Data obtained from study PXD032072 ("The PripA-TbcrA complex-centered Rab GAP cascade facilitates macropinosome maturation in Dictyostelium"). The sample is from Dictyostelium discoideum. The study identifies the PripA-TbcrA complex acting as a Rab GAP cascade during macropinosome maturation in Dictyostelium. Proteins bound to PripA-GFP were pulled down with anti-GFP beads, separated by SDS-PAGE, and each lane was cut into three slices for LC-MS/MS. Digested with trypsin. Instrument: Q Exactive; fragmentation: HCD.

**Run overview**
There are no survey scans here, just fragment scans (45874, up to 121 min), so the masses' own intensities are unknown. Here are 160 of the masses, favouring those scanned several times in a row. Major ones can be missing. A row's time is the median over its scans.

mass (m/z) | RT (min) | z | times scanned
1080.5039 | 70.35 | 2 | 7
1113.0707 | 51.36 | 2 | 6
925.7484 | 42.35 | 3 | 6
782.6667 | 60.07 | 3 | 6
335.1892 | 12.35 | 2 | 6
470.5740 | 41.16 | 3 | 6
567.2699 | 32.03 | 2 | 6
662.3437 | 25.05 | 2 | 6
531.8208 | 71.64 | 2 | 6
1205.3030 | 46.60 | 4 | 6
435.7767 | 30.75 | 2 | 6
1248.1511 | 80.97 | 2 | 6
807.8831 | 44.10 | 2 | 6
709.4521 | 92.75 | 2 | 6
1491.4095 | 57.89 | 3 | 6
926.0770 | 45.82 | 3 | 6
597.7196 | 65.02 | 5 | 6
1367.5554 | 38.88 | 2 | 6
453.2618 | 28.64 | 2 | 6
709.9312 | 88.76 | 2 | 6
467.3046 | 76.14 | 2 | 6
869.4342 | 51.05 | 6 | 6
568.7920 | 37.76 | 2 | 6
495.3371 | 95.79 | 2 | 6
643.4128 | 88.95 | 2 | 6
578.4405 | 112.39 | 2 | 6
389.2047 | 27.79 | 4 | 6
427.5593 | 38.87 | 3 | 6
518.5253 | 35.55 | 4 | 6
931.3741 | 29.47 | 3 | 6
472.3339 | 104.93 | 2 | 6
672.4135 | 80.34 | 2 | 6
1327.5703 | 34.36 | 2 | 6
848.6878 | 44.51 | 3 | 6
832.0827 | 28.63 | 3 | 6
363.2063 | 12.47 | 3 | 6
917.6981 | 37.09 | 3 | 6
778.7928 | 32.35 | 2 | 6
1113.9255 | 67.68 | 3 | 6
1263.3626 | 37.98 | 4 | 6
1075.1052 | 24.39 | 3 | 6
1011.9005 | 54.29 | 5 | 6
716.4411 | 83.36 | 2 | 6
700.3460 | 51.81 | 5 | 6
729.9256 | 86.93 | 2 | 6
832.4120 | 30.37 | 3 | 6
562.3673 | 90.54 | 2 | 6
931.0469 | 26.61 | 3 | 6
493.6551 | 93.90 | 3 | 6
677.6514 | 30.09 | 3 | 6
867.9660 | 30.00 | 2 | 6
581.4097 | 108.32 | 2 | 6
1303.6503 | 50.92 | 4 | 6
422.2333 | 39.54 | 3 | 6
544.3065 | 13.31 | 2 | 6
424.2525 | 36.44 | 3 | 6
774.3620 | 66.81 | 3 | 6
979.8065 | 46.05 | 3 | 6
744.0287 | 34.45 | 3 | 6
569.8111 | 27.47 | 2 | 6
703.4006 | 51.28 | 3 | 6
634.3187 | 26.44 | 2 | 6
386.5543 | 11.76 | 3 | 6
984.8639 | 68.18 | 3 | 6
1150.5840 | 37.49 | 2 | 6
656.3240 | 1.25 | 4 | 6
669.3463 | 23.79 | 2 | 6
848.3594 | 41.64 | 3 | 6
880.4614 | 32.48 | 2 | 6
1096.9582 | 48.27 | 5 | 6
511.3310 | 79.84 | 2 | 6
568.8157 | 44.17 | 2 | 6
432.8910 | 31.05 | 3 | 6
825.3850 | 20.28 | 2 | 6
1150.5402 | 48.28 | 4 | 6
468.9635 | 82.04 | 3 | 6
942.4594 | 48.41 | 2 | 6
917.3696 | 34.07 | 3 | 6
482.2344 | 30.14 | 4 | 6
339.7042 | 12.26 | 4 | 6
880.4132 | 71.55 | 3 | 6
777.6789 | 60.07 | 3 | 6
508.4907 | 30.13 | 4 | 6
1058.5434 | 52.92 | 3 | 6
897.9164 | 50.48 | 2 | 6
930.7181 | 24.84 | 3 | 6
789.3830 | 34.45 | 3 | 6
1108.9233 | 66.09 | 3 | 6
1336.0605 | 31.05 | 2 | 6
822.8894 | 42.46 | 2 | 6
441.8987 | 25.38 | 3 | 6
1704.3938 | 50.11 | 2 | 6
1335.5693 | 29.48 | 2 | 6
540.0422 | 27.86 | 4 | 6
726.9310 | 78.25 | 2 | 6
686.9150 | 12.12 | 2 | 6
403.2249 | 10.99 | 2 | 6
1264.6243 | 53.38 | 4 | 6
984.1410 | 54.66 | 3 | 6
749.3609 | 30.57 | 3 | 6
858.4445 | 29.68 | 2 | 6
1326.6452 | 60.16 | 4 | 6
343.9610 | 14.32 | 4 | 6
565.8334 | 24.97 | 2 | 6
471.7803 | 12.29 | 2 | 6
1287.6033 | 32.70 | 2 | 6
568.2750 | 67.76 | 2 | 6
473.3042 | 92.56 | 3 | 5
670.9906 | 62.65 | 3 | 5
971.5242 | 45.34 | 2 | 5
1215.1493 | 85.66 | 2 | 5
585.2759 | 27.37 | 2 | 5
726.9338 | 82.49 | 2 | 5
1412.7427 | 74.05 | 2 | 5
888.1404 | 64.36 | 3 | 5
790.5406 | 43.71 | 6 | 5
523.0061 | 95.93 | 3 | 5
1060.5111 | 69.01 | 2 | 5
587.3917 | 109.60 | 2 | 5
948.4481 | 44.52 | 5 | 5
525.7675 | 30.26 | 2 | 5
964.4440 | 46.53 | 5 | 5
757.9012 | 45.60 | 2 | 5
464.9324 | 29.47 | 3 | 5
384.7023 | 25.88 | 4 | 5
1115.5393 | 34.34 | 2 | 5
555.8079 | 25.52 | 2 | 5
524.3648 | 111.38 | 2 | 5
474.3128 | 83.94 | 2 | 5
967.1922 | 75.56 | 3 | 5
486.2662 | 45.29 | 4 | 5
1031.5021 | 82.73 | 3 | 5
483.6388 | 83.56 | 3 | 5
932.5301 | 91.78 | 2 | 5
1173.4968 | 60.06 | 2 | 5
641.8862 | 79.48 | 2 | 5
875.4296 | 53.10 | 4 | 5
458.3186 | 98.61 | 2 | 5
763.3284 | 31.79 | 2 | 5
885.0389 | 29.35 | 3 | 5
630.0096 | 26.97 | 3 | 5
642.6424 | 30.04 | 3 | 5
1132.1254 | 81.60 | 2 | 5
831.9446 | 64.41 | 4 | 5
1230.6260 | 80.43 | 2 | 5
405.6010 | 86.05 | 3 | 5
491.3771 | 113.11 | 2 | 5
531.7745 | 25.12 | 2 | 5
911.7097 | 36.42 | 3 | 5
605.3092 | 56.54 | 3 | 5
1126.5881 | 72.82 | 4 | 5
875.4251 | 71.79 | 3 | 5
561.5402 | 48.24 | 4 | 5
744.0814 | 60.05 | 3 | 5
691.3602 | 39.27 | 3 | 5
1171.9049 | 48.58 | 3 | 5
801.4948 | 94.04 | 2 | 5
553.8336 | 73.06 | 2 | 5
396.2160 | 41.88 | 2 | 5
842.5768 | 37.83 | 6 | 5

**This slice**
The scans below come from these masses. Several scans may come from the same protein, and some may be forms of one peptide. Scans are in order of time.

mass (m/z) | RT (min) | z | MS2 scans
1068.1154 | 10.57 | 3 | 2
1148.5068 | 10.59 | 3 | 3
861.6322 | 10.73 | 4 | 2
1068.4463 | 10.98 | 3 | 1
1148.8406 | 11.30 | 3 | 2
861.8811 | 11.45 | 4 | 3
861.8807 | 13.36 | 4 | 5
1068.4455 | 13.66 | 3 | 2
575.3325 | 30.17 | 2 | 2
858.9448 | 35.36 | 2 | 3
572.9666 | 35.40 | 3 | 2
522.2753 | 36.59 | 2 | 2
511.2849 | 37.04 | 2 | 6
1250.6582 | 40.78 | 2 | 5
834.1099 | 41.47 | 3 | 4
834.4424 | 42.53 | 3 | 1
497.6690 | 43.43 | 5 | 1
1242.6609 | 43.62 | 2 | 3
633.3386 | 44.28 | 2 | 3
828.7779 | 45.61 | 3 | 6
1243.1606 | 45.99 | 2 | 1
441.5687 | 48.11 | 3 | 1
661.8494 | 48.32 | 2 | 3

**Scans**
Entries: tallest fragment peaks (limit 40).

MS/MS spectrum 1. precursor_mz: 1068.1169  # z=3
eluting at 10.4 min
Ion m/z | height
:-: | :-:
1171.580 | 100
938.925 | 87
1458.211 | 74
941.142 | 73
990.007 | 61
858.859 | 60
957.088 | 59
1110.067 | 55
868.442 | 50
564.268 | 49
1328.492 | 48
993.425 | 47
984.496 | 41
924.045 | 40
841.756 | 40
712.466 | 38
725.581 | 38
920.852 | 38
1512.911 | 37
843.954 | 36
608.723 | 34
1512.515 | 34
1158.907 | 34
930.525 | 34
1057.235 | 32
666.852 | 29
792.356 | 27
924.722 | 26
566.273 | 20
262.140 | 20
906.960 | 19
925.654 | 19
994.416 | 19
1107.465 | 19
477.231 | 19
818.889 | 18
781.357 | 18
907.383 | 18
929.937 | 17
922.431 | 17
Peak labels: y2 262.140 | y4 477.231 | y5 564.268 | b7 566.273 | b9 781.357 | y7 792.356 | y9 993.425 | y10 1107.465
Leading candidate: GGGSGIHTNSNNNNNSNNNNNNSNNNSNTDK, probability 90%
From: PH domain-containing protein DDB_G0275795 (DDB_G0275795, Q1ZXL0)

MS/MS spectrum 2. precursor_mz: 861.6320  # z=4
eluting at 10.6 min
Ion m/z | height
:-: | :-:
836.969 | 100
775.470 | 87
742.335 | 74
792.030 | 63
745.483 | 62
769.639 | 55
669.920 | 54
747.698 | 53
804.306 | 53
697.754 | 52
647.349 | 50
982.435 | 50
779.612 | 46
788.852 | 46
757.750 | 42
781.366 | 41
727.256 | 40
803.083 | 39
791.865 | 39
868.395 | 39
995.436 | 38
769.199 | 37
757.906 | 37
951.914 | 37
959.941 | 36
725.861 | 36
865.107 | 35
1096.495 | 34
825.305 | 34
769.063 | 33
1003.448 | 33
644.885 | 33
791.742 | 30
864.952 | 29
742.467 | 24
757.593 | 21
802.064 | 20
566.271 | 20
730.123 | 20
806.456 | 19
Peak labels: b7 566.271 | b9 781.366 | b10 868.395 | y17(2+) 959.941 | b11 982.435 | y18(2+) 1003.448 | b12 1096.495
Leading candidate: GGGSGIHTNSNNNNNSNNNNNNSNNNSNTDKIK, probability 60%
From: PH domain-containing protein DDB_G0275795 (DDB_G0275795, Q1ZXL0), if the peptide is right

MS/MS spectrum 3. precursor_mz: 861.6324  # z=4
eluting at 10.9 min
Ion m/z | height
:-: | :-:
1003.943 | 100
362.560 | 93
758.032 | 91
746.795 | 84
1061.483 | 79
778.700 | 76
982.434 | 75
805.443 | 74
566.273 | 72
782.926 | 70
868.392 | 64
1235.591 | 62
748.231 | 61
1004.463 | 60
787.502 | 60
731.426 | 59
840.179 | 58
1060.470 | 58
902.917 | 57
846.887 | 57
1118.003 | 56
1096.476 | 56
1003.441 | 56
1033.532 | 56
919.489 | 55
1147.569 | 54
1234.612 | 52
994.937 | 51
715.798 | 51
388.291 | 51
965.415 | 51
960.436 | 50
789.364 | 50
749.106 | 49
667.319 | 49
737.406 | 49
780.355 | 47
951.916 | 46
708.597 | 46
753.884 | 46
Against scan 1, this peptide measures about 241.17 Da heavier. Shared peaks include scan 1's b7. Moved by the same mass: scan 1's y5 to 805.443 (y7 here), y7 to 1033.532 (y9 here), y9 to 1234.612 (y11 here).
Peak labels: y3 388.291 | b7 566.273 | b8 667.319 | y14-17(2+) 780.355 | y7 805.443 | b10 868.392 | y16(2+) 902.917 | y8 919.489 | b11-17 965.415 | b11 982.434 | y18-17(2+) 994.937 | y18(2+) 1003.441 | y18(2+) 13C 1003.943 | y9 1033.532 | y19(2+) 1060.470 | b12 1096.476 | y10 1147.569 | y11 1234.612
Leading candidate: GGGSGIHTNSNNNNNSNNNNNNSNNNSNTDKIK, probability 90%
From: PH domain-containing protein DDB_G0275795 (DDB_G0275795, Q1ZXL0)

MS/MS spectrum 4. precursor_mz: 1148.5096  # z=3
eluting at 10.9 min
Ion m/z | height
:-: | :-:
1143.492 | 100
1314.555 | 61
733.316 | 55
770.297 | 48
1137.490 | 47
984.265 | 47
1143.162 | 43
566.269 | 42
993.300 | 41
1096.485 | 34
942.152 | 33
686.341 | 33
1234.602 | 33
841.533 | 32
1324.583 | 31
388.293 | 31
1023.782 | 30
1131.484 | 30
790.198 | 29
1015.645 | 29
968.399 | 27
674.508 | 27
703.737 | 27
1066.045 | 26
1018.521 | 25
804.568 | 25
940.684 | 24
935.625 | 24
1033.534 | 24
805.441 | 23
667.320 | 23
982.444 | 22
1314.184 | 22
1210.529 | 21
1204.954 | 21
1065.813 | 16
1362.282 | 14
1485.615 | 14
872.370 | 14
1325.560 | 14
Same neutral mass as scan 3, at another charge and at about the same time. Recurring here: that scan's b7, b8, b11, b12, y3, y7, y9 and y11.
Peak labels: y3 388.293 | b7 566.269 | b8 667.320 | y7 805.441 | b11 982.444 | y9 1033.534 | b12 1096.485 | b13 1210.529 | y11 1234.602 | b14 1324.583
Leading candidate: GGGSGIHTNSNNNNNSNNNNNNSNNNSNTDKIK, probability 90%
From: PH domain-containing protein DDB_G0275795 (DDB_G0275795, Q1ZXL0)

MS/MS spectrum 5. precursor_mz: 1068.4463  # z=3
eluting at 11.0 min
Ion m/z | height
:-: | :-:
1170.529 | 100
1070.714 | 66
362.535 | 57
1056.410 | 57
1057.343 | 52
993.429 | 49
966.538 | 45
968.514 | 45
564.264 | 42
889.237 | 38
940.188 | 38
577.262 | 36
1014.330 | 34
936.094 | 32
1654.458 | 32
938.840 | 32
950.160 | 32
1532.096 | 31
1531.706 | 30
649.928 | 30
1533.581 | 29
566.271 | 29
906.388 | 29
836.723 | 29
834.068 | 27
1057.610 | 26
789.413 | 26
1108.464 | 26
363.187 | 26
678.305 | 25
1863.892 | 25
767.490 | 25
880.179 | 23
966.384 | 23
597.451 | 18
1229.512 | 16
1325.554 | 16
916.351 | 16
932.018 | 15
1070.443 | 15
Peak labels: y3 363.187 | y5 564.264 | b7 566.271 | y6 678.305 | y8 906.388 | y9 993.429 | y10 1108.464
Leading candidate: GGGSGIHTNSNNNNNSNNNNNN[+0.9840]SNNNSNTDK, probability 10%; GGGSGIHTN[+0.9840]SNNNNNSNNNNNNSNNNSNTDK, probability 10%; GGGSGIHTNSNNNN[+0.9840]NSNNNNNNSNNNSNTDK, probability 10%; GGGSGIHTNSN[+0.9840]NNNNSNNNNNNSNNNSNTDK, probability 5%
From: PH domain-containing protein DDB_G0275795 (DDB_G0275795, Q1ZXL0), if the peptide is right

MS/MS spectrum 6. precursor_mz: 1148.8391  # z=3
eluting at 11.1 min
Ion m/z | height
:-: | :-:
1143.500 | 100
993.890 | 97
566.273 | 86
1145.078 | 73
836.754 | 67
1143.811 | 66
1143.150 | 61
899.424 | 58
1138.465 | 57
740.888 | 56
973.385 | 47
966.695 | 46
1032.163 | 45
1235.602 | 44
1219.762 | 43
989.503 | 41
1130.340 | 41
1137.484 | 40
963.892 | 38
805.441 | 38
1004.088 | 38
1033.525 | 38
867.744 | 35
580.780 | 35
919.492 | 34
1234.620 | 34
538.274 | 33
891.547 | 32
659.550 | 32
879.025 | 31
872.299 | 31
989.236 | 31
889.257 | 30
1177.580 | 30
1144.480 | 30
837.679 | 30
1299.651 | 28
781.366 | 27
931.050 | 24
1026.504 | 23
Peak labels: none
Leading candidate: none found

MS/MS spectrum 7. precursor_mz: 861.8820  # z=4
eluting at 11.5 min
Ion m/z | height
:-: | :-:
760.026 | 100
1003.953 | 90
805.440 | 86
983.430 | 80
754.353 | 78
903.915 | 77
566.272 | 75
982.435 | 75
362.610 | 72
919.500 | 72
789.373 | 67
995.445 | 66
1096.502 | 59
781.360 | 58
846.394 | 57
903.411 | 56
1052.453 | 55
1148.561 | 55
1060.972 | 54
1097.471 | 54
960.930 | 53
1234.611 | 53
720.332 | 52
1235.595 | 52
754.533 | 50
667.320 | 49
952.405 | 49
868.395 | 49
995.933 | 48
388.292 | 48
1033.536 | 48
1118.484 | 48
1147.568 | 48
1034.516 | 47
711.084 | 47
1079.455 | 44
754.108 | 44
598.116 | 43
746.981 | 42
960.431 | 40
Peak labels: y3 388.292 | b7 566.272 | b8 667.320 | b9 781.360 | y14(2+) 789.373 | y7 805.440 | y15(2+) 846.394 | b10 868.395 | y16(2+) 903.411 | y16(2+) 13C 903.915 | y8 919.500 | y17(2+) 960.431 | y17(2+) 13C 960.930 | b11 982.435 | b11 13C 983.430 | y18-17(2+) 995.445 | y18(2+) 1003.953 | y9 1033.536 | y19-17(2+) 1052.453 | y19(2+) 1060.972 | b12-17 1079.455 | y10 1148.561 | y11 1235.595
Leading candidate: GGGSGIHTNSNNNNNSNNNNNNSN[+0.9840]NNSNTDKIK, probability 30%; GGGSGIHTNSNNNNNSNNNNNNSNN[+0.9840]NSNTDKIK, probability 20%; GGGSGIHTNSNNNNNSNNNNNN[+0.9840]SNNNSNTDKIK, probability 10%; GGGSGIHTNSNNNNNSNNNNNNSNNN[+0.9840]SNTDKIK, probability 10%
From: PH domain-containing protein DDB_G0275795 (DDB_G0275795, Q1ZXL0), if the peptide is right

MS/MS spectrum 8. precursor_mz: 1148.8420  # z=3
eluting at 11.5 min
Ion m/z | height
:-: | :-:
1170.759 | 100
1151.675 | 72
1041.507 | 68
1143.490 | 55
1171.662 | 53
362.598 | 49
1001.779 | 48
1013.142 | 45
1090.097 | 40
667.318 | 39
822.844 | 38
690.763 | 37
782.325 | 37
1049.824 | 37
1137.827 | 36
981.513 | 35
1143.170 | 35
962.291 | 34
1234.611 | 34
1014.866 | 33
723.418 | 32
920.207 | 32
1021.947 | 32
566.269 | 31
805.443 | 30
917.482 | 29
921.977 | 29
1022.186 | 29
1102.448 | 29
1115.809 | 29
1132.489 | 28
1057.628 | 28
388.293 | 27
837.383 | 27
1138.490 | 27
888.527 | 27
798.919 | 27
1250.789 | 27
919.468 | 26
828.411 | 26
Peak labels: y3 388.293 | b7 566.269 | b8 667.318 | y7 805.443 | y15-17(2+) 837.383 | y11 1234.611
Leading candidate: GGGSGIHTNSNNNNNSNNNNNNSNNNSNTDKIK as its M+1 isotope, probability 25%
From: PH domain-containing protein DDB_G0275795 (DDB_G0275795, Q1ZXL0), if the peptide is right

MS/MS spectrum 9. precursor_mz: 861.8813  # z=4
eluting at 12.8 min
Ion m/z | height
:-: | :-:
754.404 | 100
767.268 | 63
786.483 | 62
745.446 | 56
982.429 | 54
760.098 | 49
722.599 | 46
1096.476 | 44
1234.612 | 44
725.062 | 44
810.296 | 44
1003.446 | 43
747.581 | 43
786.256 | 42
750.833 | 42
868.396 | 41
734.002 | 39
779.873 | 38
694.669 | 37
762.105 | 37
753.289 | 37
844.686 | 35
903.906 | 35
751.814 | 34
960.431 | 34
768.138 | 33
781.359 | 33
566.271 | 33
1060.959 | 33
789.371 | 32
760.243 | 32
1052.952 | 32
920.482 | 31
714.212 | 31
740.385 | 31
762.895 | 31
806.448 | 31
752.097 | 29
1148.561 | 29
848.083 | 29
Peak labels: b7 566.271 | b9 781.359 | y14(2+) 789.371 | b10 868.396 | y8 920.482 | y17(2+) 960.431 | b11 982.429 | y19(2+) 1060.959 | b12 1096.476 | y10 1148.561
Leading candidate: GGGSGIHTNSNNNNNSNNNNNNSNNN[+0.9840]SNTDKIK, probability 30%; GGGSGIHTNSNNNNNSNNNNNNSNNNSN[+0.9840]TDKIK, probability 25%; GGGSGIHTNSNNNNNSNNNNNNSN[+0.9840]NNSNTDKIK, probability 10%; GGGSGIHTNSNNNNNSNNNNNNSNN[+0.9840]NSNTDKIK, probability 5%
From: PH domain-containing protein DDB_G0275795 (DDB_G0275795, Q1ZXL0), if the peptide is right

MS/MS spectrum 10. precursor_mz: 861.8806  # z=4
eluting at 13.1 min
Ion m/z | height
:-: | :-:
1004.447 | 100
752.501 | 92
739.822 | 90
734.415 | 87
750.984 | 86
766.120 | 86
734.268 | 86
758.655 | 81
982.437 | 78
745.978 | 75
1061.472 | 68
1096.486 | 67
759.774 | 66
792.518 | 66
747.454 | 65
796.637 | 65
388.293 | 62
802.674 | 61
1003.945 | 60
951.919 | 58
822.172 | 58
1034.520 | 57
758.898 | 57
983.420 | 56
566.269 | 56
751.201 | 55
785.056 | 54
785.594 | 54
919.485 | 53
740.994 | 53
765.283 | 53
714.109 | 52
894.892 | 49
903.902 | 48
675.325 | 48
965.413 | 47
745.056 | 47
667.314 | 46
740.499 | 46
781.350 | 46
Peak labels: y3 388.293 | b7 566.269 | b8 667.314 | y12(2+) 675.325 | b9 781.350 | y16-17(2+) 894.892 | y8 919.485 | y17-17(2+) 951.919 | b11-17 965.413 | b11 982.437 | y18(2+) 1003.945 | y18(2+) 13C 1004.447 | y9 1034.520 | b12 1096.486
Leading candidate: GGGSGIHTNSNNNNNSNNNNNNSNN[+0.9840]NSNTDKIK, probability 35%; GGGSGIHTNSNNNNNSN[+0.9840]NNNNNSNNNSNTDKIK, probability 5%; GGGSGIHTNSNNNNNSNNNNNN[+0.9840]SNNNSNTDKIK, probability 5%; GGGSGIHTNSNNNNNSNN[+0.9840]NNNNSNNNSNTDKIK, probability 5%
From: PH domain-containing protein DDB_G0275795 (DDB_G0275795, Q1ZXL0), if the peptide is right

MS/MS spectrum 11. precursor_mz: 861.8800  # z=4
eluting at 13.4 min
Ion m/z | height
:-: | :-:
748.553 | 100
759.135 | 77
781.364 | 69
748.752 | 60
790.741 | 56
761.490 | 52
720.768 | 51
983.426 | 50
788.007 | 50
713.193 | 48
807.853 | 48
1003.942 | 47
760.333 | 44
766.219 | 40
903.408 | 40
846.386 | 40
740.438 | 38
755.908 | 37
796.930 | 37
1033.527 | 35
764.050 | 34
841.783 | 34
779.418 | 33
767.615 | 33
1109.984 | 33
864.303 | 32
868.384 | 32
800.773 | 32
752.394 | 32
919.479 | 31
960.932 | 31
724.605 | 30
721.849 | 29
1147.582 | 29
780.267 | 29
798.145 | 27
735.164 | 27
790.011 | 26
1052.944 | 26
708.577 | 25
Peak labels: b9 781.364 | y15(2+) 846.386 | b10 868.384 | y16(2+) 903.408 | y8 919.479 | y18(2+) 1003.942 | y9 1033.527 | y10 1147.582
Leading candidate: GGGSGIHTNSNNNNNSNNN[+0.9840]NNNSNNNSNTDKIK, probability 15%; GGGSGIHTNSNNNNNSNNNN[+0.9840]NNSNNNSNTDKIK, probability 15%; GGGSGIHTNSNNNNNSNNNNN[+0.9840]NSNNNSNTDKIK, probability 15%; GGGSGIHTNSNNNNNSNNNNNN[+0.9840]SNNNSNTDKIK, probability 15%
From: PH domain-containing protein DDB_G0275795 (DDB_G0275795, Q1ZXL0), if the peptide is right

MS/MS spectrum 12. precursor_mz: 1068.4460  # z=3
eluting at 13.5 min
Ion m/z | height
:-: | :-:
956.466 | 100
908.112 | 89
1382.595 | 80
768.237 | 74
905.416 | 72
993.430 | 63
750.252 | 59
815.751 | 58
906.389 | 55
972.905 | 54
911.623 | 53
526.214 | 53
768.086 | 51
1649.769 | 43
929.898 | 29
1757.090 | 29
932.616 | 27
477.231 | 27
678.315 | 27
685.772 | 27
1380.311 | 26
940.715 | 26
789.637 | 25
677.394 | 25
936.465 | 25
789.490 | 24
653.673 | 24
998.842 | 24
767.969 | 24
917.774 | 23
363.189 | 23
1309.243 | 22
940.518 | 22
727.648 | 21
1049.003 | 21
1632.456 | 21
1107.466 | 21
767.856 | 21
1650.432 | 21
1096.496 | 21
Peak labels: y3 363.189 | y4 477.231 | y6 678.315 | y8 906.389 | y9 993.430 | b12 1096.496 | y10 1107.466
Leading candidate: GGGSGIHTNSNNNNNSN[+0.9840]NNNNNSNNNSNTDK, probability 5%; GGGSGIHTNSNNNNNSNNNNNNSNNNSNTDK as its M+1 isotope, probability 5%; GGGSGIHTNSNNNNNSNN[+0.9840]NNNNSNNNSNTDK, probability 5%; GGGSGIHTNSNNNNNSNNN[+0.9840]NNNSNNNSNTDK, probability 5%
From: PH domain-containing protein DDB_G0275795 (DDB_G0275795, Q1ZXL0), if the peptide is right

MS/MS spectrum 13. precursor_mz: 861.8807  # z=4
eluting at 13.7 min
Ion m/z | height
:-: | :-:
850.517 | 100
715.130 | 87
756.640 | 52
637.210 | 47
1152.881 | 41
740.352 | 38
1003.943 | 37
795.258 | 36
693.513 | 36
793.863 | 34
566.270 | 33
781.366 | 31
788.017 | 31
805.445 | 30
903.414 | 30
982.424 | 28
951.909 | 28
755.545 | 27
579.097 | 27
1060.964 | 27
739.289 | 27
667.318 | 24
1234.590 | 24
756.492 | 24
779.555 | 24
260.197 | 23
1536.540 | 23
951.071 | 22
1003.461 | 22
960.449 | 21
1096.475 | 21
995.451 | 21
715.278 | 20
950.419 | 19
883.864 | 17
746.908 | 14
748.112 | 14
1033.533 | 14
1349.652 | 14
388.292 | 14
Peak labels: y2 260.197 | y3 388.292 | b7 566.270 | b8 667.318 | b9 781.366 | y7 805.445 | y16(2+) 903.414 | y17-17(2+) 951.909 | b11 982.424 | y18(2+) 1003.943 | y9 1033.533 | y19(2+) 1060.964 | b12 1096.475 | y11 1234.590 | y12 1349.652
Leading candidate: GGGSGIHTNSNNNNNSNNNNNN[+0.9840]SNNNSNTDKIK, probability 30%; GGGSGIHTNSNNNNNSNNNNNNSN[+0.9840]NNSNTDKIK, probability 10%; GGGSGIHTNSNNNNNSNNNN[+0.9840]NNSNNNSNTDKIK, probability 10%; GGGSGIHTNSNNNNNSNNN[+0.9840]NNNSNNNSNTDKIK, probability 10%
From: PH domain-containing protein DDB_G0275795 (DDB_G0275795, Q1ZXL0), if the peptide is right

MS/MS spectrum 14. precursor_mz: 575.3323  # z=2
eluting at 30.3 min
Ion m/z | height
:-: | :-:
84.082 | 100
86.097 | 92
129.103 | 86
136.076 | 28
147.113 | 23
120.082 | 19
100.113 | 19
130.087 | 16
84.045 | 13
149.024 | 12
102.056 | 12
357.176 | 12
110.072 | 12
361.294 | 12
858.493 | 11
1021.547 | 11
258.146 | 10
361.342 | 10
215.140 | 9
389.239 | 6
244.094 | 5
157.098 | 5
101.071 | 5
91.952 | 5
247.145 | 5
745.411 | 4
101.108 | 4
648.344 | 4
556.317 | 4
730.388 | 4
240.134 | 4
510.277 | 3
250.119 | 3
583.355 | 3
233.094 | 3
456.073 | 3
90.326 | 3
Peak labels: E-18 immonium 84.045 | K-17 immonium 84.082 | L/I immonium 86.097 | a1 101.108 | E immonium 102.056 | y1-18 129.103 | y1-17 130.087 | Y immonium 136.076 | y1 147.113 | y2-18 258.146 | int INE 357.176 | y3 389.239 | b5 648.344 | y6 745.411 | y7 858.493 | y8 1021.547
Leading candidate: KYINELLEK, probability 98%
From: PH domain-containing protein DDB_G0275795 (DDB_G0275795, Q1ZXL0)

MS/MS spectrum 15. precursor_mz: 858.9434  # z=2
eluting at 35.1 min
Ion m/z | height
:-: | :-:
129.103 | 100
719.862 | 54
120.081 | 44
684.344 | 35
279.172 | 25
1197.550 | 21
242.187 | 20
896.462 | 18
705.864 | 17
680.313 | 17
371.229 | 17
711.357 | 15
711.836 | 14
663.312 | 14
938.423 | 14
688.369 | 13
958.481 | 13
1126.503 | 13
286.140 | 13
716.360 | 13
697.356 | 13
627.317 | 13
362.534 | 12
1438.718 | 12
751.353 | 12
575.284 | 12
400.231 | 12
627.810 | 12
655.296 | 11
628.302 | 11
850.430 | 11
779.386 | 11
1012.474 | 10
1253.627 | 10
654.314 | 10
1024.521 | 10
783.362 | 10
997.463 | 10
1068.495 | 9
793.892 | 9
Peak labels: F immonium 120.081 | b2 242.187 | y2 279.172 | b3 371.229 | y5-17 575.284 | b11(2+) 627.317 | b12(2+) 684.344 | b6 688.369 | b13-17(2+) 711.357 | b13(2+) 719.862 | y14-17(2+) 793.892 | p-17(2+) 850.430 | b8 896.462 | y8 958.481 | y9-17 1012.474 | b9 1024.521 | b11 1253.627 | b13 1438.718
Leading candidate: IKESMVAHQTQNAFL, probability 98%
From: PH domain-containing protein DDB_G0275795 (DDB_G0275795, Q1ZXL0)

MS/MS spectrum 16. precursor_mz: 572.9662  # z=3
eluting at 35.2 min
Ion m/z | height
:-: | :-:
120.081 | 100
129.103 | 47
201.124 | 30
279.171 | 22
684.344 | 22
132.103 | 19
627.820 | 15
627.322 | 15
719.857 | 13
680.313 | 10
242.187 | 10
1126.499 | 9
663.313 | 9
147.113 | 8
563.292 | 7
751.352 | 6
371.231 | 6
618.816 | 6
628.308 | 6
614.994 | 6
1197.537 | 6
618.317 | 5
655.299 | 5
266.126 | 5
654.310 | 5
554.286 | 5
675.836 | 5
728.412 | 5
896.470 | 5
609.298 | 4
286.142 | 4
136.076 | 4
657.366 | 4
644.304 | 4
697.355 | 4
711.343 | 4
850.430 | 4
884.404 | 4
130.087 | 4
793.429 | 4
The same neutral mass as scan 15, in a different charge state and at about the same time. Recurring here: scan 15's b2, b3, b8, b11(2+), b12(2+), b13(2+) and y2.
Peak labels: F immonium 120.081 | y1 132.103 | b2 242.187 | int HQ 266.126 | y2 279.171 | b3 371.231 | b10-18(2+) 554.286 | b10(2+) 563.292 | b11-18(2+) 618.317 | b11-18(2+) 13C 618.816 | b11(2+) 627.322 | b11(2+) 13C 627.820 | b12-17(2+) 675.836 | b12(2+) 684.344 | b13-17(2+) 711.343 | b13(2+) 719.857 | b8 896.470
Leading candidate: IKESMVAHQTQNAFL, probability 99%
From: PH domain-containing protein DDB_G0275795 (DDB_G0275795, Q1ZXL0)

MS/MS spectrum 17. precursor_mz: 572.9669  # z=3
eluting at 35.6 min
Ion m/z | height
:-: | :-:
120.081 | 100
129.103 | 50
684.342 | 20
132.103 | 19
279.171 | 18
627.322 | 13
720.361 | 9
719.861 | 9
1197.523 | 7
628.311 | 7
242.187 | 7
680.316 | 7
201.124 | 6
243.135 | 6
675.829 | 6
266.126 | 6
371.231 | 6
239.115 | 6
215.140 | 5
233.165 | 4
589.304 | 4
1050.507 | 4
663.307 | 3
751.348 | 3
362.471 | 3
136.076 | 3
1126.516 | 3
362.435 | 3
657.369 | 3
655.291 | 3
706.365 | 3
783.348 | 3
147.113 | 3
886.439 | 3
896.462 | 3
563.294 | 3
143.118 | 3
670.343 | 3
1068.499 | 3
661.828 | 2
Same precursor as scan 16 and at about the same time. The peaks in common include scan 16's b3, b8, b10(2+), b11(2+), b12(2+), b13(2+), y1 and y2.
Peak labels: F immonium 120.081 | y1 132.103 | b2 242.187 | int HQ 266.126 | y2 279.171 | b3 371.231 | b10(2+) 563.294 | b5 589.304 | b11(2+) 627.322 | b12-17(2+) 675.829 | b12(2+) 684.342 | b13(2+) 719.861 | b13(2+) 13C 720.361 | b8 896.462
Leading candidate: IKESMVAHQTQNAFL, probability 99%
From: PH domain-containing protein DDB_G0275795 (DDB_G0275795, Q1ZXL0)

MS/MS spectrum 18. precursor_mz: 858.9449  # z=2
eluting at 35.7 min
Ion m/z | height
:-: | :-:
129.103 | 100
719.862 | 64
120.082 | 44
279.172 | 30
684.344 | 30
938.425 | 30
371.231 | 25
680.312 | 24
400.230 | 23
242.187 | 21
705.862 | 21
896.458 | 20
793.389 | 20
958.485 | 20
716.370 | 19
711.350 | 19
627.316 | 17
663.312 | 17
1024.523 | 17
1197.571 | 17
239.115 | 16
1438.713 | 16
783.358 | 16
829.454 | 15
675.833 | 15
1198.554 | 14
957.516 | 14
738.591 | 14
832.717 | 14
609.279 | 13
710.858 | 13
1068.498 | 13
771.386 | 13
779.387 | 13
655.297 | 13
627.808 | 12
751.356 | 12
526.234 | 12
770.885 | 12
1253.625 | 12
Same neutral mass as scan 16, at another charge. The peaks in common include that scan's b2, b3, b8, b11(2+), b12(2+), b13(2+) and y2.
Peak labels: F immonium 120.082 | b2 242.187 | y2 279.172 | b3 371.231 | b11(2+) 627.316 | b12-17(2+) 675.833 | b12(2+) 684.344 | b13-18(2+) 710.858 | b13-17(2+) 711.350 | b13(2+) 719.862 | b14(2+) 793.389 | b8 896.458 | y8 958.485 | b9 1024.523 | b11 1253.625 | b13 1438.713
Leading candidate: IKESMVAHQTQNAFL, probability 98%
From: PH domain-containing protein DDB_G0275795 (DDB_G0275795, Q1ZXL0)

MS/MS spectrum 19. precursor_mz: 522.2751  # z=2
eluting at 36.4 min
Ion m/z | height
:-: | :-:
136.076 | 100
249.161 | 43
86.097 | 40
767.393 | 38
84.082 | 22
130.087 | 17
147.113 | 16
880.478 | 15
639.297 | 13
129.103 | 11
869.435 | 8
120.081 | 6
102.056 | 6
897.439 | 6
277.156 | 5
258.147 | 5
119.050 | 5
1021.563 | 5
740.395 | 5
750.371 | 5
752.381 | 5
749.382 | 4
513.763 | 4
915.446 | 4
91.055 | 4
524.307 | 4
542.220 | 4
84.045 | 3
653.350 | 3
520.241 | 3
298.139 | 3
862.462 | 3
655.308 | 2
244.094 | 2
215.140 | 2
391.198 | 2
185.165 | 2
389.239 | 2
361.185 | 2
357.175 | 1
Compared with scan 14, this peptide measures about 106.11 Da lighter. Shared peaks include scan 14's y1 and y3. Shifted by that mass: scan 14's b5 to 542.220 (b4 here).
Peak labels: E-18 immonium 84.045 | K-17 immonium 84.082 | L/I immonium 86.097 | E immonium 102.056 | y1-18 129.103 | y1-17 130.087 | Y immonium 136.076 | y1 147.113 | a2 249.161 | y2-18 258.147 | b2 277.156 | y3 389.239 | b3 391.198 | p-17(2+) 513.763 | b4 542.220 | y5 653.350 | b5 655.308 | y6-18 749.382 | y6 767.393 | y7-18 862.462 | a7 869.435 | y7 880.478 | b7 897.439
Leading candidate: YINELLEK with a sodium ion in place of a proton (+21.982 Da) (unlocalised), probability 90%
From: PH domain-containing protein DDB_G0275795 (DDB_G0275795, Q1ZXL0)

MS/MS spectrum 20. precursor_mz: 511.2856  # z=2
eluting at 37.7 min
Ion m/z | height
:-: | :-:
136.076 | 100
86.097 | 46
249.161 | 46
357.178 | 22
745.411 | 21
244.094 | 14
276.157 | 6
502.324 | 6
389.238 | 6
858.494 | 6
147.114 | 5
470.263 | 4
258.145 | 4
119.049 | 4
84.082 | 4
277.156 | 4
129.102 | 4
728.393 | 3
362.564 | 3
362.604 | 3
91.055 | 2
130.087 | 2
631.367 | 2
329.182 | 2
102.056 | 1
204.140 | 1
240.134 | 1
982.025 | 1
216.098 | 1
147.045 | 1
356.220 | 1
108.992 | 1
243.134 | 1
Compared with scan 19, this peptide measures about 21.98 Da lighter. The peaks in common include scan 19's b2, y1 and y3. Moved by the same mass: scan 19's y5 to 631.367, y6 to 745.411, y7 to 858.494.
Peak labels: K-17 immonium 84.082 | L/I immonium 86.097 | E immonium 102.056 | y1-18 129.102 | y1-17 130.087 | Y immonium 136.076 | y1 147.114 | int NE-28 216.098 | int EL 243.134 | int NE 244.094 | a2 249.161 | y2-18 258.145 | y2 276.157 | b2 277.156 | int ELL 356.220 | int INE 357.178 | y3 389.238 | int INEL 470.263 | y4 502.324 | y5 631.367 | b6-18 728.393 | y6 745.411 | y7 858.494
Leading candidate: YINELLEK, probability 99%
From: PH domain-containing protein DDB_G0275795 (DDB_G0275795, Q1ZXL0)

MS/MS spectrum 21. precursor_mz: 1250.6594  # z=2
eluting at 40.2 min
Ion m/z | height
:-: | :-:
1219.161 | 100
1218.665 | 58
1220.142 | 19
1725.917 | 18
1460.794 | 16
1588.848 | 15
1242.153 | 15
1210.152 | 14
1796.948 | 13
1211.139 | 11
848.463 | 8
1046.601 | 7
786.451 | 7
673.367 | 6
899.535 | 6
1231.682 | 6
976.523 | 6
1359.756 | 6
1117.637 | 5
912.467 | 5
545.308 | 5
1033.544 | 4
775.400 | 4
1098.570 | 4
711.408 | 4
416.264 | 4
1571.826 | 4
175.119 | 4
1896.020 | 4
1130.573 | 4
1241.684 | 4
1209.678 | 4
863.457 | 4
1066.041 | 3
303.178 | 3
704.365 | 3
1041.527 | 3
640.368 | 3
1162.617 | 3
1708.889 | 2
Peak labels: y1 175.119 | y2 303.178 | y3 416.264 | y4 545.308 | b6-64 640.368 | y5 673.367 | b6 704.365 | b7-64 711.408 | b7 775.400 | y6 786.451 | b8-64 848.463 | y14(2+) 863.457 | y7 899.535 | b8 912.467 | b9-64 976.523 | y8 1046.601 | y9 1117.637 | p-64(2+) 1218.665 | p-64(2+) 13C 1219.161 | y10 1231.682 | p-17(2+) 1242.153 | y11 1359.756 | y12 1460.794 | y13-17 1571.826 | y13 1588.848 | y14-17 1708.889 | y14 1725.917 | y15 1796.948 | y16 1896.020
Leading candidate: IKESM[+15.9949]VAHQTQNAFLLQEIQR, probability 99%
From: PH domain-containing protein DDB_G0275795 (DDB_G0275795, Q1ZXL0)

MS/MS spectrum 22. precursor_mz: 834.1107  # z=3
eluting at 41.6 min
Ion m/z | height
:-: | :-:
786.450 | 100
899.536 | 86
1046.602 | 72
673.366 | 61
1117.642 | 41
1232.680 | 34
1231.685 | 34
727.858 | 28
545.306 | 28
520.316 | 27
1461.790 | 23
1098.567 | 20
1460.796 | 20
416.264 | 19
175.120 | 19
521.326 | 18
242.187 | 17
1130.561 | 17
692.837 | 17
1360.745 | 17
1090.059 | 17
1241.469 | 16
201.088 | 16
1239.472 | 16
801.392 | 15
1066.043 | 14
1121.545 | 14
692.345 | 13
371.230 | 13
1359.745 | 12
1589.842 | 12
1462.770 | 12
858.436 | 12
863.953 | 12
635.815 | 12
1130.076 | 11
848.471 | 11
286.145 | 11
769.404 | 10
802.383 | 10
Same neutral mass as scan 21, in a different charge state. The peaks in common include scan 21's y5, y6, y7, y8, y9, y10, y11 and y12.
Peak labels: y1 175.120 | b2 242.187 | b3 371.230 | y3 416.264 | y4 545.306 | y5 673.366 | b12(2+) 692.345 | b13(2+) 727.858 | y6 786.450 | b14(2+) 801.392 | b8-64 848.471 | y7 899.536 | y8 1046.602 | y9 1117.642 | y19-17(2+) 1121.545 | y19(2+) 1130.076 | y10 1231.685 | y10 13C 1232.680 | y11 1359.745 | y11 13C 1360.745 | y12 1460.796 | y12 13C 1461.790
Leading candidate: IKESM[+15.9949]VAHQTQNAFLLQEIQR, probability 99%
From: PH domain-containing protein DDB_G0275795 (DDB_G0275795, Q1ZXL0)

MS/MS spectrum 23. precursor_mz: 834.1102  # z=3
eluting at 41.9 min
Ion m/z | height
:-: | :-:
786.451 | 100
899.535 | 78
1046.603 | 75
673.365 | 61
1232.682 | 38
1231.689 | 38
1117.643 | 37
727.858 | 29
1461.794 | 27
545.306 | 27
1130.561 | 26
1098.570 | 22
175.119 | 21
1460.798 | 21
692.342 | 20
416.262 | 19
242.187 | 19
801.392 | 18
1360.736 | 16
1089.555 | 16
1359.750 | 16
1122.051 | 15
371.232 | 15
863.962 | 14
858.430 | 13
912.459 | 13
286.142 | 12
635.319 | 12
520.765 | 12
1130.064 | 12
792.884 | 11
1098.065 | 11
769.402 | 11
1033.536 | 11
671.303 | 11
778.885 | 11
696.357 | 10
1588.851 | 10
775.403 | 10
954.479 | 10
Same precursor as scan 22 and at about the same time. Shared peaks include scan 22's y6, y7, y8, y9, y10, y11, y12 and y19(2+).
Peak labels: y1 175.119 | b2 242.187 | b3 371.232 | y3 416.262 | b9(2+) 520.765 | y4 545.306 | b11(2+) 635.319 | y5 673.365 | b12(2+) 692.342 | b13(2+) 727.858 | b7 775.403 | y6 786.451 | b14-17(2+) 792.884 | b14(2+) 801.392 | y7 899.535 | b8 912.459 | y8 1046.603 | y19-64(2+) 1098.065 | y19-64(2+) 13C 1098.570 | y9 1117.643 | y19(2+) 1130.064 | y19(2+) 13C 1130.561 | y10 1231.689 | y10 13C 1232.682 | y11 1359.750 | y12 1460.798 | y12 13C 1461.794 | y13 1588.851
Leading candidate: IKESM[+15.9949]VAHQTQNAFLLQEIQR, probability 99%
From: PH domain-containing protein DDB_G0275795 (DDB_G0275795, Q1ZXL0)

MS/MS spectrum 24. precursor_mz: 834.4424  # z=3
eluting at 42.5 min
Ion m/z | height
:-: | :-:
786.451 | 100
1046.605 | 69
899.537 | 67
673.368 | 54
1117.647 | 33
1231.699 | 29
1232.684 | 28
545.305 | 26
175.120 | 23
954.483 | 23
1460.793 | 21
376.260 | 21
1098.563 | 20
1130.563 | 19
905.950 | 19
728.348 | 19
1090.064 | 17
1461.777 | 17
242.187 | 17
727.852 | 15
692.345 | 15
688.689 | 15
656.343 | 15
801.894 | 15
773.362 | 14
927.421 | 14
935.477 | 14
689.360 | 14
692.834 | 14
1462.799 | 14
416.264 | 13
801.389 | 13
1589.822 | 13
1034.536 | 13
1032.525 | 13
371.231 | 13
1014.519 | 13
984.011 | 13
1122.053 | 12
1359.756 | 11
Peak labels: y1 175.120 | b2 242.187 | b3 371.231 | y3 416.264 | y4 545.305 | y5-17 656.343 | y5 673.368 | b12(2+) 692.345 | b13(2+) 727.852 | b13(2+) 13C 728.348 | y6 786.451 | b14(2+) 801.389 | b14(2+) 13C 801.894 | y7 899.537 | y8 1046.605 | y9 1117.647 | y10 1231.699 | y11 1359.756 | y12 1460.793
Leading candidate: IKESM[+15.9949]VAHQTQNAFLLQEIQR as its M+1 isotope, probability 40%; IKESM[+15.9949]VAHQ[+0.9840]TQNAFLLQEIQR, probability 35%
From: PH domain-containing protein DDB_G0275795 (DDB_G0275795, Q1ZXL0), if the peptide is right

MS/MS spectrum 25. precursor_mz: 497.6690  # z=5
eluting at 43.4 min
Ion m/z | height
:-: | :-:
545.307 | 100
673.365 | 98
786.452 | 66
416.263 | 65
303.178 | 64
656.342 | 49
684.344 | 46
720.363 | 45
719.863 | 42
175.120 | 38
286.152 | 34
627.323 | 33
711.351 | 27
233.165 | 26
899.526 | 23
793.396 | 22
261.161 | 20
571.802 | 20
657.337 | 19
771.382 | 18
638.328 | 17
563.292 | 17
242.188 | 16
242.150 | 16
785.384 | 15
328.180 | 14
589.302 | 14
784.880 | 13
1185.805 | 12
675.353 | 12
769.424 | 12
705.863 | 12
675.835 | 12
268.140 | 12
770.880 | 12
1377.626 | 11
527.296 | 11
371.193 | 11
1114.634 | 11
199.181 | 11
Against scan 21, the neutral mass is about 16.00 Da lighter. Recurring here: that scan's y1, y2, y3, y4, y5, y6 and y7.
Peak labels: y1 175.120 | int FL-28 233.165 | int LQ 242.150 | b2 242.188 | int FL 261.161 | y2-17 286.152 | y2 303.178 | y5-18(2+) 328.180 | int LQE 371.193 | y3 416.263 | y4-18 527.296 | y4 545.307 | b10(2+) 563.292 | b5 589.302 | b11(2+) 627.323 | y5-17 656.342 | y5 673.365 | b12-17(2+) 675.835 | b12(2+) 684.344 | b13-17(2+) 711.351 | b13(2+) 719.863 | b13(2+) 13C 720.363 | y6-17 769.424 | b14-17(2+) 784.880 | b14-17(2+) 13C 785.384 | y6 786.452 | b14(2+) 793.396 | y7 899.526
Leading candidate: IKESMVAHQTQNAFLLQEIQR, probability 99%
From: PH domain-containing protein DDB_G0275795 (DDB_G0275795, Q1ZXL0)

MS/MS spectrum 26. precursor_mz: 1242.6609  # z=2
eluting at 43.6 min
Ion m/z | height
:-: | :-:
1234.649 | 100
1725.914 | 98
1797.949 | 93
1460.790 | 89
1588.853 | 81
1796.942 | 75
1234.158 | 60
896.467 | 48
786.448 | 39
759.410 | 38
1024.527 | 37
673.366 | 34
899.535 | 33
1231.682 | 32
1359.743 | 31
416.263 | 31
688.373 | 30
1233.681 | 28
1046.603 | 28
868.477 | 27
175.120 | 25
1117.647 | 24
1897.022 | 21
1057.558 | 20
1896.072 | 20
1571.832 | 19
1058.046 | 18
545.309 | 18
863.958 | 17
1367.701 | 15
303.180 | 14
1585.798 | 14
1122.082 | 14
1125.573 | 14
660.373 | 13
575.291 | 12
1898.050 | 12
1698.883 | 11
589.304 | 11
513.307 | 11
The same neutral mass as scan 25, in a different charge state and at about the same time. The peaks in common include scan 25's b5, y1, y2, y3, y4, y5, y6 and y7.
Peak labels: y1 175.120 | y2 303.180 | y3 416.263 | y4 545.309 | b5 589.304 | y5 673.366 | b6 688.373 | b7 759.410 | y6 786.448 | a8 868.477 | b8 896.467 | y7 899.535 | b9 1024.527 | y8 1046.603 | y18(2+) 1057.558 | y9 1117.647 | y19(2+) 1122.082 | b10 1125.573 | y10 1231.682 | p-17(2+) 1234.158 | p-17(2+) 13C 1234.649 | y11 1359.743 | y12 1460.790 | y13-17 1571.832 | b14 1585.798 | y13 1588.853 | b15 1698.883 | y14 1725.914 | y15 1796.942 | y15 13C 1797.949
Leading candidate: IKESMVAHQTQNAFLLQEIQR, probability 99%
From: PH domain-containing protein DDB_G0275795 (DDB_G0275795, Q1ZXL0)

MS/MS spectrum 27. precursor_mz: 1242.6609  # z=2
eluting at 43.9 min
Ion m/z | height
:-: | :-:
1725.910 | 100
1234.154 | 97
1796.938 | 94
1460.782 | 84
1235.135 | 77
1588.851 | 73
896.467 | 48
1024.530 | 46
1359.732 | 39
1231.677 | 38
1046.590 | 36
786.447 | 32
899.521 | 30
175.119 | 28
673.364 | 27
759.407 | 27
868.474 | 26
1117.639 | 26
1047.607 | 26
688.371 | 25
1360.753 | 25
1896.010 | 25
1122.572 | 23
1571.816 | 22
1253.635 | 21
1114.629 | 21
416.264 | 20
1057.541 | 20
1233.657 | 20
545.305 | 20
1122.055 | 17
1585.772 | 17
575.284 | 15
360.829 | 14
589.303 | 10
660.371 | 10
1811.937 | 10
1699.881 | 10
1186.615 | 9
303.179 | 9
Same precursor as scan 26 and at about the same time. Shared peaks include scan 26's y9, y10, y11, y12, y13, y14, y15 and y18(2+).
Peak labels: y1 175.119 | y2 303.179 | y3 416.264 | y4 545.305 | b5 589.303 | a6 660.371 | y5 673.364 | b6 688.371 | b7 759.407 | y6 786.447 | a8 868.474 | b8 896.467 | y7 899.521 | b9 1024.530 | y8 1046.590 | y18(2+) 1057.541 | y9 1117.639 | y19(2+) 1122.055 | y10 1231.677 | p-18(2+) 1233.657 | p-17(2+) 1234.154 | b11 1253.635 | y11 1359.732 | y12 1460.782 | y13-17 1571.816 | b14 1585.772 | y13 1588.851 | y14 1725.910 | y15 1796.938 | b16 1811.937 | y16 1896.010
Leading candidate: IKESMVAHQTQNAFLLQEIQR, probability 99%
From: PH domain-containing protein DDB_G0275795 (DDB_G0275795, Q1ZXL0)

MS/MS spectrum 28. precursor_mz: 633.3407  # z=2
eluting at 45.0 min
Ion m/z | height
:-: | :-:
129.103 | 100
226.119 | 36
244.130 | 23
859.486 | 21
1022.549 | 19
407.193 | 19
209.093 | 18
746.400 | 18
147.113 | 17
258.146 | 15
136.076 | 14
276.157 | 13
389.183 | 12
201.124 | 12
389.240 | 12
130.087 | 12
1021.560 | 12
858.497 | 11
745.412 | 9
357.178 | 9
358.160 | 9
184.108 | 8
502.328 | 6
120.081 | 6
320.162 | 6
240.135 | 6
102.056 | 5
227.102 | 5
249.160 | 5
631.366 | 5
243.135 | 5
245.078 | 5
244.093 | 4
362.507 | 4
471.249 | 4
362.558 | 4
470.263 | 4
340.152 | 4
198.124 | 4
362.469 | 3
Against scan 20, this peptide measures about 244.11 Da heavier. Shared peaks include scan 20's y1, y2, y3, y4 and y5.
Peak labels: E immonium 102.056 | y1-18 129.103 | y1-17 130.087 | Y immonium 136.076 | y1 147.113 | b2-18 226.119 | b2-17 227.102 | int EL 243.135 | b2 244.130 | int N[+0.9840]E 245.078 | y2-18 258.146 | y2 276.157 | int IN[+0.9840]E-18 340.152 | int IN[+0.9840]E 358.160 | b3-18 389.183 | y3 389.240 | b3 407.193 | int IN[+0.9840]EL 471.249 | y4 502.328 | y5 631.366 | y6 746.400 | y7 859.486 | y8 1022.549
Leading candidate: DKYIN[+0.9840]ELLEK, probability 90%; DKYINELLEK as its M+1 isotope, probability 5%
From: PH domain-containing protein DDB_G0275795 (DDB_G0275795, Q1ZXL0)

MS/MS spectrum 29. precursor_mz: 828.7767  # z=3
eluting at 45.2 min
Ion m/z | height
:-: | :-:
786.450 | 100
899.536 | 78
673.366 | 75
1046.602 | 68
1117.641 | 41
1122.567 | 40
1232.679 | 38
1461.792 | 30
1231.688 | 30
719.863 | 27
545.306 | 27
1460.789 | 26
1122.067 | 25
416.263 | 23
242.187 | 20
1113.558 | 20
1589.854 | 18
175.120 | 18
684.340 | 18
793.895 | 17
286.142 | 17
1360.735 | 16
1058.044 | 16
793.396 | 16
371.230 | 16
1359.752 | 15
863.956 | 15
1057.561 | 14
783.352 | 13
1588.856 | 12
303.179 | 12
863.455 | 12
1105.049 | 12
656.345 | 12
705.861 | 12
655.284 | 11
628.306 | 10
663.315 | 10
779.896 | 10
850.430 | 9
The same neutral mass as scan 25, at another charge, but 2 min later. Shared peaks include that scan's b14(2+), y1, y2, y3, y4, y5, y6 and y7.
Peak labels: y1 175.120 | b2 242.187 | y2 303.179 | b3 371.230 | y3 416.263 | y4 545.306 | y5 673.366 | b12(2+) 684.340 | b13(2+) 719.863 | y6 786.450 | b14(2+) 793.396 | b14(2+) 13C 793.895 | y14(2+) 863.455 | y14(2+) 13C 863.956 | y7 899.536 | y8 1046.602 | y19-17(2+) 1113.558 | y9 1117.641 | y19(2+) 1122.067 | y19(2+) 13C 1122.567 | y10 1231.688 | y11 1359.752 | y12 1460.789 | y12 13C 1461.792 | y13 1588.856 | y13 13C 1589.854
Leading candidate: IKESMVAHQTQNAFLLQEIQR, probability 99%
From: PH domain-containing protein DDB_G0275795 (DDB_G0275795, Q1ZXL0)

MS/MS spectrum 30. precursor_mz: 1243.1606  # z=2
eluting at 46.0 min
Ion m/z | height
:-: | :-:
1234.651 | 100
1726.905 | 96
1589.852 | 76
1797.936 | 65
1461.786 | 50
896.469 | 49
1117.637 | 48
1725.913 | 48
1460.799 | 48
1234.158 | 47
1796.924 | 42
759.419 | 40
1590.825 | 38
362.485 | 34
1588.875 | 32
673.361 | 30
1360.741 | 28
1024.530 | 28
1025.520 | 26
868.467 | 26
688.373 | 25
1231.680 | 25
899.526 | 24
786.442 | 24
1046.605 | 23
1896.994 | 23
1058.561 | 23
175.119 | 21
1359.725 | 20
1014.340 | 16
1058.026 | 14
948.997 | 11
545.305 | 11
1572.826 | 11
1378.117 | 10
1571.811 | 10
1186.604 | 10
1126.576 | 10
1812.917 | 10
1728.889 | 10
Peak labels: y1 175.119 | y4 545.305 | y5 673.361 | b6 688.373 | b7 759.419 | y6 786.442 | a8 868.467 | b8 896.469 | y7 899.526 | y16(2+) 948.997 | b9 1024.530 | y8 1046.605 | y18(2+) 1058.026 | y9 1117.637 | y20(2+) 1186.604 | y10 1231.680 | p-18(2+) 1234.158 | p-17(2+) 1234.651 | y11 1360.741 | y12 1461.786 | y13-18 1571.811 | y13-17 1572.826 | y13 1589.852 | y14 1726.905 | y15 1797.936 | b16 1812.917 | y16 1896.994
Leading candidate: IKESMVAHQTQ[+0.9840]NAFLLQEIQR, probability 45%; IKESMVAHQ[+0.9840]TQNAFLLQEIQR, probability 40%; IKESMVAHQTQN[+0.9840]AFLLQEIQR, probability 15%
From: PH domain-containing protein DDB_G0275795 (DDB_G0275795, Q1ZXL0)

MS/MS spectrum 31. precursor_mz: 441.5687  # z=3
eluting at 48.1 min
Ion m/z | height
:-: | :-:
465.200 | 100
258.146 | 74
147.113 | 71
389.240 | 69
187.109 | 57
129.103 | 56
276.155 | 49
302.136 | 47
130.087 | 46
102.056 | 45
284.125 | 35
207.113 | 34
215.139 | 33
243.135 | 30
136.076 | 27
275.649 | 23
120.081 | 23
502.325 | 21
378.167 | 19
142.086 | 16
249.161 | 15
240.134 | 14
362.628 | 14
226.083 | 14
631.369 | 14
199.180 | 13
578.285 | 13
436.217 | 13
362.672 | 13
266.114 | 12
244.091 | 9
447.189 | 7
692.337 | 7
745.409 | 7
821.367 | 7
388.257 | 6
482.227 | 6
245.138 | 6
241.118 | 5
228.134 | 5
Compared with scan 28, this peptide measures about 57.02 Da heavier. Recurring here: scan 28's y1, y2, y3, y4 and y5.
Peak labels: E immonium 102.056 | y1-18 129.103 | y1-17 130.087 | Y immonium 136.076 | y1 147.113 | int EL-28 215.139 | int NE-18 226.083 | int IN 228.134 | int EL 243.135 | int NE 244.091 | y2-18 258.146 | y2 276.155 | b2-18 284.125 | b2 302.136 | y3 389.240 | b3-18 447.189 | b3 465.200 | y4 502.325 | b4 578.285 | y5 631.369 | y6 745.409 | b6 821.367
Leading candidate: DK[+58.0055]YINELLEK, probability 70%
From: PH domain-containing protein DDB_G0275795 (DDB_G0275795, Q1ZXL0), if the peptide is right

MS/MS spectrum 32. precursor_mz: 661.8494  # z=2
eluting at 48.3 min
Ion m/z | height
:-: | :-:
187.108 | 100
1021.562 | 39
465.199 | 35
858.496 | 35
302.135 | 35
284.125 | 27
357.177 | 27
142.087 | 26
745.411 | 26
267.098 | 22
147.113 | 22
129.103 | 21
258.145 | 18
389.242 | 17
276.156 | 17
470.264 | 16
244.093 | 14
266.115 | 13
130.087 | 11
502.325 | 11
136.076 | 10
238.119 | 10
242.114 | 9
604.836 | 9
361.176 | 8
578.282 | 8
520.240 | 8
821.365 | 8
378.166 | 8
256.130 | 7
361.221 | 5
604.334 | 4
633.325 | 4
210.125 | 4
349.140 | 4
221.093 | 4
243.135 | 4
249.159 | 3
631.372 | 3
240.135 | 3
Compared with scan 28, the neutral mass is about 57.02 Da heavier. Recurring here: that scan's y1, y2, y3, y4 and y5.
Peak labels: y1-18 129.103 | y1-17 130.087 | Y immonium 136.076 | y1 147.113 | int EL 243.135 | int NE 244.093 | y2-18 258.145 | y2 276.156 | b2-18 284.125 | b2 302.135 | int INE 357.177 | y3 389.242 | b3 465.199 | int INEL 470.264 | y4 502.325 | int YINE 520.240 | b4 578.282 | y9(2+) 604.334 | y5 631.372 | y6 745.411 | b6 821.365 | y7 858.496 | y8 1021.562
Leading candidate: DK[+58.0055]YINELLEK, probability 75%
From: PH domain-containing protein DDB_G0275795 (DDB_G0275795, Q1ZXL0), if the peptide is right

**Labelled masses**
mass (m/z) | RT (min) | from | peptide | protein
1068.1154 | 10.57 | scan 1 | GGGSGIHTNSNNNNNSNNNNNNSNNNSNTDK | DDB_G0275795
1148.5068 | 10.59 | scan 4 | GGGSGIHTNSNNNNNSNNNNNNSNNNSNTDKIK | DDB_G0275795
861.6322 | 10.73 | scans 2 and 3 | GGGSGIHTNSNNNNNSNNNNNNSNNNSNTDKIK | DDB_G0275795
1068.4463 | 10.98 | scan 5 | GGGSGIHTNSNNNNNSNNNNNN[+0.9840]SNNNSNTDK (only a guess) | DDB_G0275795, if the peptide is right
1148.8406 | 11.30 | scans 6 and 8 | GGGSGIHTNSNNNNNSNNNNNNSNNNSNTDKIK as its M+1 isotope (only a guess) | DDB_G0275795, if the peptide is right
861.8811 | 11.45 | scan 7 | GGGSGIHTNSNNNNNSNNNNNNSN[+0.9840]NNSNTDKIK (only a guess) | DDB_G0275795, if the peptide is right
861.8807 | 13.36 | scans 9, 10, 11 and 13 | GGGSGIHTNSNNNNNSNNNNNNSNN[+0.9840]NSNTDKIK (only a guess) | DDB_G0275795, if the peptide is right
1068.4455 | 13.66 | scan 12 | GGGSGIHTNSNNNNNSN[+0.9840]NNNNNSNNNSNTDK (only a guess) | DDB_G0275795, if the peptide is right
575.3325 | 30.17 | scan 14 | KYINELLEK | DDB_G0275795
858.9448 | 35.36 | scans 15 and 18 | IKESMVAHQTQNAFL | DDB_G0275795
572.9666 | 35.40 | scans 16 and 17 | IKESMVAHQTQNAFL | DDB_G0275795
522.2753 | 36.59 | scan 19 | YINELLEK with a sodium ion in place of a proton (+21.982 Da); the site is not settled | DDB_G0275795
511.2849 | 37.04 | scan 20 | YINELLEK | DDB_G0275795
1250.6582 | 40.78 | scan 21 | IKESM[+15.9949]VAHQTQNAFLLQEIQR | DDB_G0275795
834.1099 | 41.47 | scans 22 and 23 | IKESM[+15.9949]VAHQTQNAFLLQEIQR | DDB_G0275795
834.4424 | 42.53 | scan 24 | IKESM[+15.9949]VAHQTQNAFLLQEIQR as its M+1 isotope (only a guess) | DDB_G0275795, if the peptide is right
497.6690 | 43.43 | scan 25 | IKESMVAHQTQNAFLLQEIQR | DDB_G0275795
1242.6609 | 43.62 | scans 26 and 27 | IKESMVAHQTQNAFLLQEIQR | DDB_G0275795
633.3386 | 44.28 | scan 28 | DKYIN[+0.9840]ELLEK | DDB_G0275795
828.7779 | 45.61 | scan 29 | IKESMVAHQTQNAFLLQEIQR | DDB_G0275795
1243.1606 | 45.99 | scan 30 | IKESMVAHQTQ[+0.9840]NAFLLQEIQR (site uncertain) | DDB_G0275795
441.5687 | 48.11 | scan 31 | DK[+58.0055]YINELLEK (uncertain) | DDB_G0275795, if the peptide is right
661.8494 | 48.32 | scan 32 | DK[+58.0055]YINELLEK (uncertain) | DDB_G0275795, if the peptide is right

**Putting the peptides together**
- Scans 1, 3, 4, 14, 15, 16, 17, 18, 19, 20, 21, 22, 23, 25, 26, 27, 28, 29 and 30: 7 peptides of PH domain-containing protein DDB_G0275795 (DDB_G0275795, Q1ZXL0). These scans cover residues 636-697 of its 808 residues. Scans 2, 5, 7, 8, 9, 10, 11, 12, 13, 24, 31 and 32 may belong here too.